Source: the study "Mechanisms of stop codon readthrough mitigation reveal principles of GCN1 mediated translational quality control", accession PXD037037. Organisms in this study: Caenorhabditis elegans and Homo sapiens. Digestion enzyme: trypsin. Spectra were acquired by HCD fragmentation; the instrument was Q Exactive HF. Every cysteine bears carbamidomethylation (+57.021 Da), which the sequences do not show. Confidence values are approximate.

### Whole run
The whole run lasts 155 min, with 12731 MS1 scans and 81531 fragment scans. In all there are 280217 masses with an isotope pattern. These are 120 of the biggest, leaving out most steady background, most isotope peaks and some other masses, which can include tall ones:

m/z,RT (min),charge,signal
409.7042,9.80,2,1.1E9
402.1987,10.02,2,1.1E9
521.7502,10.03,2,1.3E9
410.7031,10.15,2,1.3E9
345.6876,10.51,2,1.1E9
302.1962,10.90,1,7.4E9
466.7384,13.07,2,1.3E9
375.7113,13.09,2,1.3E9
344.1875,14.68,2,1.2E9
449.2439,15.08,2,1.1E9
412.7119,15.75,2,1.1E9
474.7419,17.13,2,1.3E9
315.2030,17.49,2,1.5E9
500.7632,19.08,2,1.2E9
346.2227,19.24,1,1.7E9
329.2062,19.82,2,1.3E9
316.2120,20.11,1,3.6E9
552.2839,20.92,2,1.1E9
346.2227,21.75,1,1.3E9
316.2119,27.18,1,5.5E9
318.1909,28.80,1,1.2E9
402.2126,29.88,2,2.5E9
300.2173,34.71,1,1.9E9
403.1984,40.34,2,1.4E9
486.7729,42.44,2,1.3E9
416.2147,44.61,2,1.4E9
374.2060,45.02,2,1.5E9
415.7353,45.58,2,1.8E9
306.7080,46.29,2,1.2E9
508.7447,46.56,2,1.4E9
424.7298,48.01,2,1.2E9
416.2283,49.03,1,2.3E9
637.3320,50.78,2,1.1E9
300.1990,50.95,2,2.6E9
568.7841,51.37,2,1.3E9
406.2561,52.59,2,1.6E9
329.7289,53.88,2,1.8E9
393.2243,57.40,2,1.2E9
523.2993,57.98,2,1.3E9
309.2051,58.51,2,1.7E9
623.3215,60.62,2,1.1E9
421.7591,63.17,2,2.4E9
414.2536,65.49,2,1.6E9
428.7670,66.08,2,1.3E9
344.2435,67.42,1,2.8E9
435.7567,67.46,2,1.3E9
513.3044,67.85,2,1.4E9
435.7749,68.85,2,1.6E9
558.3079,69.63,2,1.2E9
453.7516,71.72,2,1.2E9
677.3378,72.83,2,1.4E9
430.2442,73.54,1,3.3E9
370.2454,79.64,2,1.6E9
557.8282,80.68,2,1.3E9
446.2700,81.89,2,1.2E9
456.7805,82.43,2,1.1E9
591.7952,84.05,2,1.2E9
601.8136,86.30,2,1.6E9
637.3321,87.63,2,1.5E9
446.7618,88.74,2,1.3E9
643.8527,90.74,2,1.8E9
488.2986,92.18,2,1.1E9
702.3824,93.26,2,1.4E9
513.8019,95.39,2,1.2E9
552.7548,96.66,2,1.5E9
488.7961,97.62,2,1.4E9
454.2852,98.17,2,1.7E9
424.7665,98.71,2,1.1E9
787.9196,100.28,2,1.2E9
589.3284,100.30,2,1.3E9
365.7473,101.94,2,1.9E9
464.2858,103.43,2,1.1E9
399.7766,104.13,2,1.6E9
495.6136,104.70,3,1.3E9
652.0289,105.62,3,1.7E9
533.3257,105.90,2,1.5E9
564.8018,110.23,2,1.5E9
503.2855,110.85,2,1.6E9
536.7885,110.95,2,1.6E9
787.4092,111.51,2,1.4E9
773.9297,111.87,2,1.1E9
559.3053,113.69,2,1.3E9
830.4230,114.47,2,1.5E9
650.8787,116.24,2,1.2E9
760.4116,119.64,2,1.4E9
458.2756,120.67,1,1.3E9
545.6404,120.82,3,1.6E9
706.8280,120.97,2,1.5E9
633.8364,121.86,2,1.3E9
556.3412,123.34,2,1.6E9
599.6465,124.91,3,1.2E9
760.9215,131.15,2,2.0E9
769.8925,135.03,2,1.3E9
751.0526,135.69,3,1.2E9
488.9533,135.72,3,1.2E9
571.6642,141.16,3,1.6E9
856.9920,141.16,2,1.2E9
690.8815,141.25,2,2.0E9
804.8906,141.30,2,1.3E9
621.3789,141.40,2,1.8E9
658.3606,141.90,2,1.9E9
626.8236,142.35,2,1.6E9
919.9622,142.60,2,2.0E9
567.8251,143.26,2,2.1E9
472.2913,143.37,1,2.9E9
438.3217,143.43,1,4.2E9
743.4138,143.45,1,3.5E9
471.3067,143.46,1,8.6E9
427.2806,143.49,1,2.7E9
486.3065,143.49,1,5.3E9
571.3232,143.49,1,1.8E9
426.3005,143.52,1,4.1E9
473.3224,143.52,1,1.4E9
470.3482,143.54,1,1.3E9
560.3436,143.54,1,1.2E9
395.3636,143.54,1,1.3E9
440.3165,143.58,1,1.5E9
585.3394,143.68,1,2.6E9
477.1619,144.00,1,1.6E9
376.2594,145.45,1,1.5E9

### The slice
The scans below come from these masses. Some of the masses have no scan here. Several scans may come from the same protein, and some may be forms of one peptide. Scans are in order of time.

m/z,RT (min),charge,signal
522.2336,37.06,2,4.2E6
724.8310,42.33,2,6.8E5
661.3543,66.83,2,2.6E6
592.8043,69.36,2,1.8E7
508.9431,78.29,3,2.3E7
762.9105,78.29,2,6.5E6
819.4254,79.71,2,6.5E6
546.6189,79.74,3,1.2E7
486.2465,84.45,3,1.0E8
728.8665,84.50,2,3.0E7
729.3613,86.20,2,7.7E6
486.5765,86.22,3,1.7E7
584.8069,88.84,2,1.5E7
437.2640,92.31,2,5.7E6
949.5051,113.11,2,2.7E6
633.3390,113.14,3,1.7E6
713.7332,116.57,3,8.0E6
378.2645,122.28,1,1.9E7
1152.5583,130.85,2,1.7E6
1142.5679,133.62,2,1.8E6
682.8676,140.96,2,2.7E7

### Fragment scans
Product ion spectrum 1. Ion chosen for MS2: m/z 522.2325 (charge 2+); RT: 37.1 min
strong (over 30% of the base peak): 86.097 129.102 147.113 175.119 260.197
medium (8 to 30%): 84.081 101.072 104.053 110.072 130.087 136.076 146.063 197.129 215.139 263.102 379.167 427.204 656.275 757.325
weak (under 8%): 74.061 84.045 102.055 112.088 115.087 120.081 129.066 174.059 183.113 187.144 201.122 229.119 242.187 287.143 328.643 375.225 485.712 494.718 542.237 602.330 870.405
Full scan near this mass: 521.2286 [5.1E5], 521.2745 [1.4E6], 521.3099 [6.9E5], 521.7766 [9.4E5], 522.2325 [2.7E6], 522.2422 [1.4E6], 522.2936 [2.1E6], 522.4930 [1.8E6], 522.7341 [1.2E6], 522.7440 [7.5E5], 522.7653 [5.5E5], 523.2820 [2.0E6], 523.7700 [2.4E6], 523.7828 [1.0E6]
Assignment: (ac)-MITNDHDR, confident
Source protein: Alpha-1,4 glucan phosphorylase (pygl-1, Q9N5U1)
Annotated peaks: 74.061 imm T, 86.097 imm L/I, 104.053 imm M, 110.072 imm H, 112.088 imm R-NH3, 146.063 a1, 174.059 b1, 175.119 y1, 187.144 IT-CO internal, 197.129 IT-H2O internal, 215.139 IT internal, 263.102 y4-NH3++, 287.143 b2, 328.643 y5++, 379.167 y6++, 427.204 y3, 542.237 y4, 656.275 y5, 757.325 y6, 870.405 y7

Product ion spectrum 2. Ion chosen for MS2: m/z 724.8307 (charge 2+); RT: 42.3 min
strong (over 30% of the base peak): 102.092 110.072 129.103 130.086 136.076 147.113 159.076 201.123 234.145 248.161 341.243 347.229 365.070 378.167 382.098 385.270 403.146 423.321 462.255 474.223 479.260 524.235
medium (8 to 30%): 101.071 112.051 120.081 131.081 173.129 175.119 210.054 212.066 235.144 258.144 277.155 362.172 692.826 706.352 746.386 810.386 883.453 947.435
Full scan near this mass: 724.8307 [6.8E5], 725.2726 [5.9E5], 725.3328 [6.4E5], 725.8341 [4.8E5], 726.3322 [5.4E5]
Assignment: SAEDVHGM(ox)MQLSK, possible; SAEDVHGMM(ox)QLSK, possible
Source protein: Eukaryotic translation initiation factor 3 subunit A (egl-45, P34339)
Annotated peaks (first sequence): 101.071 imm Q, 110.072 imm H, 129.103 y1-H2O, 130.086 y1-NH3, 131.081 a2, 147.113 y1, 159.076 b2, 234.145 y2, 347.229 y3, 403.146 b4, 474.223 y8++, 692.826 p-CH4SO++, 746.386 y7-CH4SO, 810.386 y7, 947.435 y8

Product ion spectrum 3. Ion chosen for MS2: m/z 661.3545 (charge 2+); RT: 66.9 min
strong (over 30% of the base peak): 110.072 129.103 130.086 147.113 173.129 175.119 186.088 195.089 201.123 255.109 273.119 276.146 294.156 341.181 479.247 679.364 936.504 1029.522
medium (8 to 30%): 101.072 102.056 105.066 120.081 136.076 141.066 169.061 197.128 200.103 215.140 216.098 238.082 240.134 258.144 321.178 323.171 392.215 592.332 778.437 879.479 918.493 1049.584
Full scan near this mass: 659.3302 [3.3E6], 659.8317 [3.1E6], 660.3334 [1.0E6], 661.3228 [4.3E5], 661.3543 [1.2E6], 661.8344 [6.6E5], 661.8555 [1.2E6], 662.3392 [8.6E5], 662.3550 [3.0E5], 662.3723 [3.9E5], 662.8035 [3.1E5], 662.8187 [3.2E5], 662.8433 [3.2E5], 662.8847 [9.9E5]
Assignment: ANSIGTVSLSASSK, confident
Source protein: BIG2 domain-containing protein (npp-12, P91495)
Annotated peaks: 129.103 y1-H2O, 130.086 y1-NH3, 147.113 y1, 169.061 b2-NH3, 173.129 SI-CO internal, 186.088 b2, 201.123 SI internal, 240.134 SIG-H2O internal, 255.109 b3-H2O, 258.144 SIG internal, 273.119 b3, 321.178 y3, 392.215 y4, 479.247 y5, 592.332 y6, 679.364 y7, 778.437 y8, 879.479 y9, 918.493 y10-H2O, 936.504 y10, 1049.584 y11

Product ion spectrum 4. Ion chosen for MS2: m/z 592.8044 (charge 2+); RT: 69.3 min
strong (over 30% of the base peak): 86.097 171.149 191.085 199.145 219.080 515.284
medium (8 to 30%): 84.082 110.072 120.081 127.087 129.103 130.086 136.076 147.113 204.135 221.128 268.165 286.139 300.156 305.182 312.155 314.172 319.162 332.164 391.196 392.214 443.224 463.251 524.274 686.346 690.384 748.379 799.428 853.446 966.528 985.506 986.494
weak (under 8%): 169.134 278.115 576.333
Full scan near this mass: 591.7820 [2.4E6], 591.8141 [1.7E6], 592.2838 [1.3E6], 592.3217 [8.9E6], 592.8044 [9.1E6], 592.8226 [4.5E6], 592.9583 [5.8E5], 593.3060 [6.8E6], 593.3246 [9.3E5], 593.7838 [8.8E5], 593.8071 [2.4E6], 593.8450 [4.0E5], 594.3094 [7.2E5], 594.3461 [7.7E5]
Assignment: M(ox)ALYNIASTGK, confident
Source protein: Alpha-1,4 glucan phosphorylase (pygl-1, Q9N5U1)
Annotated peaks: 84.082 imm K-NH3, 86.097 imm L/I, 129.103 y1-H2O, 130.086 y1-NH3, 136.076 imm Y, 147.113 y1, 191.085 a2, 204.135 y2, 219.080 b2, 268.165 b3-CH4SO, 305.182 y3, 332.164 b3, 391.196 LYN internal, 392.214 y4, 463.251 y5, 576.333 y6, 690.384 y7, 853.446 y8, 966.528 y9

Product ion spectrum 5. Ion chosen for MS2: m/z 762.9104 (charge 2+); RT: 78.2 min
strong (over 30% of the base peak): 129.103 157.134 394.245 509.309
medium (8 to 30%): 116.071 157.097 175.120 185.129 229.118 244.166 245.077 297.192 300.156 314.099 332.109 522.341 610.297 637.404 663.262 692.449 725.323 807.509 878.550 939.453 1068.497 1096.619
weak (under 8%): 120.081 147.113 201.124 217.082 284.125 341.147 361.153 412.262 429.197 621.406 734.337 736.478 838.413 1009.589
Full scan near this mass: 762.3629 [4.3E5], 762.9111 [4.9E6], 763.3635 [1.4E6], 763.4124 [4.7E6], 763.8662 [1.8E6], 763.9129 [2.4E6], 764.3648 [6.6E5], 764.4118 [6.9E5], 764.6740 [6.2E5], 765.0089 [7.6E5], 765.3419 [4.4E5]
Assignment: ALDESMAAVKPPAKP, confident
Source protein: glycogenin glucosyltransferase (gyg-2, O45819)
Annotated peaks: 116.071 y1, 157.134 a2, 185.129 b2, 244.166 y2, 297.192 y3-H2O, 300.156 b3, 314.099 DES-H2O internal, 332.109 DES internal, 361.153 SMAA internal, 394.245 y4-H2O, 429.197 b4, 509.309 y5, 637.404 y6, 736.478 y7, 807.509 y8, 878.550 y9, 1009.589 y10, 1096.619 y11

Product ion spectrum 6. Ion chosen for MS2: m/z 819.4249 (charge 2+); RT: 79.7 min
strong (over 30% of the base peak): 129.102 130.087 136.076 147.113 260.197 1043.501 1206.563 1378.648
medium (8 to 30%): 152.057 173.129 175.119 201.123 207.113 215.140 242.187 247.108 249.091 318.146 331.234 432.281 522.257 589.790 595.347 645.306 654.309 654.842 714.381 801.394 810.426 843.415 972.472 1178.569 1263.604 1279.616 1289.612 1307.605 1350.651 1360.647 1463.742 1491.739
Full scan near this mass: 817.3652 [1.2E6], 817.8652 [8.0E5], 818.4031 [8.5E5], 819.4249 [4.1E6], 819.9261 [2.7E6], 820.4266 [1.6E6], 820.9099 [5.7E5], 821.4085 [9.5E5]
Assignment: LSELRDEEAYTALK, confident
Source protein: DNA polymerase V (CELE_K04C2.2, Q21210)
Annotated peaks: 129.102 y1-H2O, 130.087 y1-NH3, 136.076 imm Y, 147.113 y1, 173.129 a2, 201.123 b2, 242.187 y2-H2O, 260.197 y2, 331.234 y3, 432.281 y4, 522.257 b9++, 589.790 y10-NH3++, 595.347 y5, 645.306 b11-H2O++, 654.309 b11++, 654.842 y11++, 714.381 b6, 843.415 b7, 972.472 b8, 1043.501 b9, 1178.569 y10-NH3, 1206.563 b10, 1279.616 a11, 1289.612 b11-H2O, 1307.605 b11, 1350.651 a12, 1360.647 b12-H2O, 1378.648 b12, 1463.742 a13, 1491.739 b13

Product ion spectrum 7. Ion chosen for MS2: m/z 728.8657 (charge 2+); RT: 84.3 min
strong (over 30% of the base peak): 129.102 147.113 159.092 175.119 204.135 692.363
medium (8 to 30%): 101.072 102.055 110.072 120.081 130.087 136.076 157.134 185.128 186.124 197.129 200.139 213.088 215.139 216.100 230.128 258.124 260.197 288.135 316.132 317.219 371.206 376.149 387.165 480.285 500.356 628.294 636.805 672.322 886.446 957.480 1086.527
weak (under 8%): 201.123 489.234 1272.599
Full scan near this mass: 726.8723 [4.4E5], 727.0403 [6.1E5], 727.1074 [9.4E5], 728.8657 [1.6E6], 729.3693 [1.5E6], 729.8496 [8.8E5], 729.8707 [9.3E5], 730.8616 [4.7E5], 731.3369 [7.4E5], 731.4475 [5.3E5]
Assignment: IAWEAGHPDYLGK, confident
Source protein: glycogenin glucosyltransferase (gyg-2, O45819)
Annotated peaks: 102.055 imm E, 110.072 imm H, 129.102 y1-H2O, 130.087 y1-NH3, 136.076 imm Y, 147.113 y1, 157.134 a2, 159.092 imm W, 185.128 b2, 186.124 y2-H2O, 204.135 y2, 213.088 PD internal, 230.128 AW-CO internal, 258.124 AW internal, 288.135 WE-CO internal, 316.132 WE internal, 317.219 y3, 371.206 b3, 376.149 PDY internal, 387.165 AWE internal, 480.285 y4, 489.234 b9++, 628.294 y11-NH3++, 636.805 y11++, 672.322 y12++, 692.363 y6, 886.446 y8, 957.480 y9, 1086.527 y10, 1272.599 y11

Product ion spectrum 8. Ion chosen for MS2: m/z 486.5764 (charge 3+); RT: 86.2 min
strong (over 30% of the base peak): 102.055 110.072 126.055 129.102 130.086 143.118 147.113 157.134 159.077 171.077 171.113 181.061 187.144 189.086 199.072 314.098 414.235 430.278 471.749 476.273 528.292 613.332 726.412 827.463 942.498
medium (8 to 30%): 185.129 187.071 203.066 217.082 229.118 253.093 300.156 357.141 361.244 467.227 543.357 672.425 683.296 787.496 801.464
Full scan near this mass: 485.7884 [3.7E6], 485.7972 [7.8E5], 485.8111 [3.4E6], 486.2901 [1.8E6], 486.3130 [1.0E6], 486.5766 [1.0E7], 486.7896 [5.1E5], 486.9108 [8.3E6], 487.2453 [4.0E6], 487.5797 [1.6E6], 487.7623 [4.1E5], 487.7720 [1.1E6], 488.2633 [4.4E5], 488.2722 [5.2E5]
Assignment: ESDALDTLHDTIK, confident
Source protein: Eukaryotic translation initiation factor 3 subunit A (egl-45, P34339)
Annotated peaks: 102.055 a1, 110.072 imm H, 129.102 y1-H2O, 130.086 y1-NH3, 147.113 y1, 157.134 AL-CO internal, 159.077 DA-CO internal, 185.129 AL internal, 187.071 DA internal, 189.086 a2, 199.072 b2-H2O, 203.066 SD internal, 217.082 b2, 229.118 LD internal, 253.093 HD internal, 300.156 DAL internal, 314.098 b3-H2O, 361.244 y3, 414.235 y7++, 467.227 DTLH internal, 471.749 y8++, 476.273 y4, 528.292 y9++, 613.332 y5, 726.412 y6, 827.463 y7, 942.498 y8

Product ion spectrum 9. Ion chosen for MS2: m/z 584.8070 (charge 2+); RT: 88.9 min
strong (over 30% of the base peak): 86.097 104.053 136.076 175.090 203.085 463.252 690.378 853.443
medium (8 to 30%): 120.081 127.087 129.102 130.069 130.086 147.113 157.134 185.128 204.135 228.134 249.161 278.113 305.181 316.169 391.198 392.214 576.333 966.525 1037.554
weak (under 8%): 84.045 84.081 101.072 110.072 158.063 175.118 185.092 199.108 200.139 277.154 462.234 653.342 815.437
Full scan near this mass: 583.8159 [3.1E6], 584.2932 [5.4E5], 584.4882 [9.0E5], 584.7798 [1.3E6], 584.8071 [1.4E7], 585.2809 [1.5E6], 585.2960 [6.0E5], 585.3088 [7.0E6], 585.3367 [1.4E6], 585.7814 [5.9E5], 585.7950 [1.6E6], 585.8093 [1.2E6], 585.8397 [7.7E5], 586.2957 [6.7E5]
Relative to scan 4, the neutral mass is about 15.99 Da lighter. Shared peaks include scan 4's y2, y3, y4, y5, y6, y7, y8 and y9. Moved by the same mass: that scan's b2 to 203.085, b3 to 316.169.
Assignment: MALYNIASTGK, confident
Source protein: Alpha-1,4 glucan phosphorylase (pygl-1, Q9N5U1)
Annotated peaks: 84.081 imm K-NH3, 86.097 imm L/I, 104.053 imm M, 129.102 y1-H2O, 130.086 y1-NH3, 136.076 imm Y, 147.113 y1, 157.134 AL-CO internal, 175.090 a2, 185.128 AL internal, 200.139 NI-CO internal, 203.085 b2, 204.135 y2, 228.134 NI internal, 249.161 LY-CO internal, 277.154 LY internal, 278.113 YN internal, 305.181 y3, 316.169 b3, 391.198 LYN internal, 392.214 y4, 462.234 ALYN internal, 463.252 y5, 576.333 y6, 690.378 y7, 853.443 y8, 966.525 y9, 1037.554 y10

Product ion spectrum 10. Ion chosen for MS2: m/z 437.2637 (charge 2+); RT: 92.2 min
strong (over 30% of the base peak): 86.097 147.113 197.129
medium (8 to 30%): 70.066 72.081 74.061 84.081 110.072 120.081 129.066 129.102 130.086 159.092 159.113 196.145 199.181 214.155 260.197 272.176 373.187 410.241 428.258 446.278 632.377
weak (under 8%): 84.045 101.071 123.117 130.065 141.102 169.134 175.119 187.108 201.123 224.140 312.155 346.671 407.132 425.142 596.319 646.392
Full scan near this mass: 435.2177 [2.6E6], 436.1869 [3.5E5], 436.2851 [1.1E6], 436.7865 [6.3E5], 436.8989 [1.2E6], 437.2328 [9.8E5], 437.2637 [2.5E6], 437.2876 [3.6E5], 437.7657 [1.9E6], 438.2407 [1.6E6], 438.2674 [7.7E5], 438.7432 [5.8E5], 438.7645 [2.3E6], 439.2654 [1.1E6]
Assignment: QISVWIK, probable
Source protein: DNA polymerase V (CELE_K04C2.2, Q21210)
Annotated peaks: 72.081 imm V, 84.045 imm Q-NH3, 84.081 imm K-NH3, 86.097 imm L/I, 101.071 a1, 129.102 y1-H2O, 130.086 y1-NH3, 147.113 y1, 159.092 imm W, 159.113 SV-CO internal, 187.108 SV internal, 201.123 IS internal, 214.155 a2, 224.140 b2-H2O, 260.197 y2, 312.155 b3-NH3, 373.187 SVW internal, 410.241 b4-H2O, 446.278 y3, 596.319 b5-H2O, 632.377 y5

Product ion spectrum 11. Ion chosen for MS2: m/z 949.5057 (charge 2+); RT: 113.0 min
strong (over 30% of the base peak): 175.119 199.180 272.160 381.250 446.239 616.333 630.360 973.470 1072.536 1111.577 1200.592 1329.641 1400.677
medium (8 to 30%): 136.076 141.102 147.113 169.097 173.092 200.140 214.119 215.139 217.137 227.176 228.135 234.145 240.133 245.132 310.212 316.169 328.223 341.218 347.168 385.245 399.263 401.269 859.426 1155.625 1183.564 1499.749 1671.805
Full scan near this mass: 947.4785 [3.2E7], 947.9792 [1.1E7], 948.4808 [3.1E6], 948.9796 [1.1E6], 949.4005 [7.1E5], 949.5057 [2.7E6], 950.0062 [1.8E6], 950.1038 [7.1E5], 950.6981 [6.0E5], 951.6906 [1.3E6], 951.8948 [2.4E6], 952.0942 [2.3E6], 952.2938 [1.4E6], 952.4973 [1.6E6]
Assignment: LITAVAEQVNNDAIVGDR, confident
Source protein: Alpha-1,4 glucan phosphorylase (pygl-1, Q9N5U1)
Annotated peaks: 173.092 TA internal, 175.119 y1, 199.180 a2, 200.140 QV-CO internal, 214.119 VN internal, 215.139 IT internal, 227.176 b2, 228.135 QV internal, 272.160 TAV internal, 310.212 b3-H2O, 328.223 b3, 341.218 AIVG internal, 347.168 y3, 381.250 b4-H2O, 385.245 ITAV internal, 399.263 b4, 446.239 y4, 630.360 y6, 859.426 y8, 973.470 y9, 1072.536 y10, 1183.564 y11-NH3, 1200.592 y11, 1329.641 y12, 1400.677 y13, 1499.749 y14

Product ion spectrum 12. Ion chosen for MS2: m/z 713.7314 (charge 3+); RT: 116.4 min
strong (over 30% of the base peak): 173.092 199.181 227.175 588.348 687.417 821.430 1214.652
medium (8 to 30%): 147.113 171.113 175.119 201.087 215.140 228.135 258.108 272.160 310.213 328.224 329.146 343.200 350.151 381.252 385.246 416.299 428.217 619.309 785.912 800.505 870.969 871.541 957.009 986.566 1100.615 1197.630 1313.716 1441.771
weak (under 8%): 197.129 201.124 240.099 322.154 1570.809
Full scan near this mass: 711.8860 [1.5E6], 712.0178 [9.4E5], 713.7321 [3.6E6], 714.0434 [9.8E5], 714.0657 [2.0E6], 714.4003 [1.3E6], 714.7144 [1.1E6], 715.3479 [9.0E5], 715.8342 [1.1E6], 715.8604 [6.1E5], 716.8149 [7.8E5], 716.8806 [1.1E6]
Relative to scan 11, the neutral mass is about 241.18 Da heavier. Shared peaks include that scan's b2 and b3. Moved by the same mass: scan 11's y1 to 416.299 (y3 here), y3 to 588.348 (y5 here), y4 to 687.417 (y6 here), y6 to 871.541 (y8 here), y8 to 1100.615 (y10 here).
Assignment: LITAVAEQVNNDAIVGDRLK, confident
Source protein: Alpha-1,4 glucan phosphorylase (pygl-1, Q9N5U1)
Annotated peaks: 147.113 y1, 171.113 AV internal, 173.092 TA internal, 197.129 IT-H2O internal, 199.181 a2, 201.087 AE internal, 215.140 IT internal, 227.175 b2, 228.135 QV internal, 240.099 EQ-H2O internal, 258.108 EQ internal, 272.160 TAV internal, 310.213 b3-H2O, 328.224 b3, 329.146 AEQ internal, 343.200 TAVA internal, 381.252 b4-H2O, 385.246 ITAV internal, 416.299 y3, 428.217 VAEQ internal, 588.348 y5, 687.417 y6, 785.912 y14++, 800.505 y7, 821.430 y15++, 870.969 y16++, 871.541 y8, 957.009 y18++, 986.566 y9, 1100.615 y10, 1197.630 y11-NH3, 1214.652 y11, 1313.716 y12, 1441.771 y13, 1570.809 y14

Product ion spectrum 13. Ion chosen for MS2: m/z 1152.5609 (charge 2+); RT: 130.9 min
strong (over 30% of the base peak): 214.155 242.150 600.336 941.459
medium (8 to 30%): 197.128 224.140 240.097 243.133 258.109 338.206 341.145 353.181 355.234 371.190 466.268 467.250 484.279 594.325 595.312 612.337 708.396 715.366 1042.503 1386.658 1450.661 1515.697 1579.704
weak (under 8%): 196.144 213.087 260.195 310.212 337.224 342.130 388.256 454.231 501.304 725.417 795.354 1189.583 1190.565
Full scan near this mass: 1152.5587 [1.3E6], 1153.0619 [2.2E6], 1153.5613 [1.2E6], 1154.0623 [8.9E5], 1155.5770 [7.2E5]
Assignment: QIIEQIEGGM(ox)FTPEDPDQLK, confident
Source protein: Alpha-1,4 glucan phosphorylase (pygl-1, Q9N5U1)
Annotated peaks: 213.087 DP internal, 214.155 a2, 224.140 b2-H2O, 240.097 EQ-H2O internal, 242.150 b2, 243.133 IE internal, 258.109 EQ internal, 260.195 y2, 337.224 b3-H2O, 338.206 b3-NH3, 341.145 PDQ internal, 342.130 PED internal, 355.234 b3, 388.256 y3, 454.231 PDQL internal, 466.268 b4-H2O, 467.250 b4-NH3, 484.279 b4, 594.325 b5-H2O, 595.312 b5-NH3, 600.336 y5, 612.337 b5, 708.396 b6-NH3, 715.366 y6, 725.417 b6, 941.459 y8, 1042.503 y9, 1189.583 y10, 1386.658 y13-CH4SO, 1450.661 y13, 1515.697 y14-CH4SO, 1579.704 y14

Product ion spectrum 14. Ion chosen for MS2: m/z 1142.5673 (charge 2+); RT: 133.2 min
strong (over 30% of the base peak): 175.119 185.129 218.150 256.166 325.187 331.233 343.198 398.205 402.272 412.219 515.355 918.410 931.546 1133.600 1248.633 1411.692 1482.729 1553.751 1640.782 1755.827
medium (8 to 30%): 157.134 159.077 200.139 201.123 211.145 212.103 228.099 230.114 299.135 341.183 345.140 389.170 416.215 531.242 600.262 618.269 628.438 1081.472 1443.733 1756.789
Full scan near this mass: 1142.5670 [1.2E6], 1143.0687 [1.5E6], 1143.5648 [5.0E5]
Assignment: IAASSVDSAAYDSDSSEILAIAK, confident
Source protein: DNA polymerase V (CELE_K04C2.2, Q21210)
Annotated peaks: 157.134 a2, 159.077 AS internal, 185.129 b2, 200.139 y2-H2O, 201.123 y2-NH3, 212.103 AAS-H2O internal, 218.150 y2, 230.114 AAS internal, 256.166 b3, 325.187 b4-H2O, 331.233 y3, 343.198 b4, 345.140 DSAA internal, 402.272 y4, 412.219 b5-H2O, 515.355 y5, 628.438 y6, 931.546 y9, 1133.600 y11, 1248.633 y12, 1411.692 y13, 1482.729 y14, 1755.827 y17

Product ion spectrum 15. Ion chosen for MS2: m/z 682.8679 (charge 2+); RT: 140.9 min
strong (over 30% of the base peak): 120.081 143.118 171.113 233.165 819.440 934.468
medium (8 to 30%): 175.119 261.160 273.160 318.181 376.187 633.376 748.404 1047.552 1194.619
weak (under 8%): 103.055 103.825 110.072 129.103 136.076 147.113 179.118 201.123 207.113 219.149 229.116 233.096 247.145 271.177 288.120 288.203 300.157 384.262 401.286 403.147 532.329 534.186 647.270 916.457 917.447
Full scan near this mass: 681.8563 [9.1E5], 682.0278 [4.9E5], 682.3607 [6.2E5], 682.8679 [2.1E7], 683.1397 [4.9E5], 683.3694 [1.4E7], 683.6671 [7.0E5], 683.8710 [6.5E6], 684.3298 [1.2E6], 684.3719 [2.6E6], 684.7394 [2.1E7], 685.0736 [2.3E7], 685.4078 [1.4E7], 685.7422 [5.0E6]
Assignment: AVFLDADTMIIR, confident
Source protein: glycogenin glucosyltransferase (gyg-2, O45819)
Annotated peaks: 120.081 imm F, 143.118 a2, 171.113 b2, 175.119 y1, 219.149 VF-CO internal, 233.096 TM internal, 233.165 FL-CO internal, 247.145 VF internal, 261.160 FL internal, 271.177 y2-NH3, 288.120 ADT internal, 288.203 y2, 300.157 LDA internal, 318.181 b3, 376.187 FLD internal, 384.262 y3-NH3, 401.286 y3, 403.147 DADT internal, 532.329 y4, 633.376 y5, 748.404 y6, 819.440 y7, 916.457 y8-H2O, 917.447 y8-NH3, 934.468 y8, 1047.552 y9, 1194.619 y10

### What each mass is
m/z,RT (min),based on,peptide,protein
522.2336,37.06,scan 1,(ac)-MITNDHDR,pygl-1
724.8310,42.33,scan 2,SAEDVHGM(ox)MQLSK (site uncertain),egl-45
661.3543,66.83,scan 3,ANSIGTVSLSASSK,npp-12
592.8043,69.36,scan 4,M(ox)ALYNIASTGK,pygl-1
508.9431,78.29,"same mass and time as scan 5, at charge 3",ALDESMAAVKPPAKP,gyg-2
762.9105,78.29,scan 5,ALDESMAAVKPPAKP,gyg-2
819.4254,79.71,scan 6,LSELRDEEAYTALK,DNA polymerase V (Q21210)
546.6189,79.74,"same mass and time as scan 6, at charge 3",LSELRDEEAYTALK,DNA polymerase V (Q21210)
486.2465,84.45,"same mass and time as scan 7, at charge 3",IAWEAGHPDYLGK,gyg-2
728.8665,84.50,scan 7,IAWEAGHPDYLGK,gyg-2
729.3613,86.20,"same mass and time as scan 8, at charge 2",ESDALDTLHDTIK,egl-45
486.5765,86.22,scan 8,ESDALDTLHDTIK,egl-45
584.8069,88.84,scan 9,MALYNIASTGK,pygl-1
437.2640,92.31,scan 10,QISVWIK,DNA polymerase V (Q21210)
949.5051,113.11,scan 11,LITAVAEQVNNDAIVGDR,pygl-1
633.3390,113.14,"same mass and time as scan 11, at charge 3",LITAVAEQVNNDAIVGDR,pygl-1
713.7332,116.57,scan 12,LITAVAEQVNNDAIVGDRLK,pygl-1
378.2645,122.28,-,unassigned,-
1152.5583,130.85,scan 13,QIIEQIEGGM(ox)FTPEDPDQLK,pygl-1
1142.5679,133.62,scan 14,IAASSVDSAAYDSDSSEILAIAK,DNA polymerase V (Q21210)
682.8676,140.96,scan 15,AVFLDADTMIIR,gyg-2

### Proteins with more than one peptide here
- Scans 1, 4, 9, 11, 12 and 13: 5 peptides of Alpha-1,4 glucan phosphorylase (pygl-1, Q9N5U1). These scans cover residues 37-44, 660-679, 778-797 and 838-848 of its 882 residues.
- Scans 2 and 8: 2 peptides of Eukaryotic translation initiation factor 3 subunit A (egl-45, P34339). These scans cover residues 25-37 and 257-269 of its 1076 residues.
- Scans 5, 7 and 15: 3 peptides of glycogenin glucosyltransferase (gyg-2, O45819). These scans cover residues 97-108, 265-277 and 286-300 of its 300 residues.
- Scans 6, 10 and 14: 3 peptides of DNA polymerase V (CELE_K04C2.2, Q21210). These scans cover residues 334-347, 375-381 and 498-520 of its 990 residues.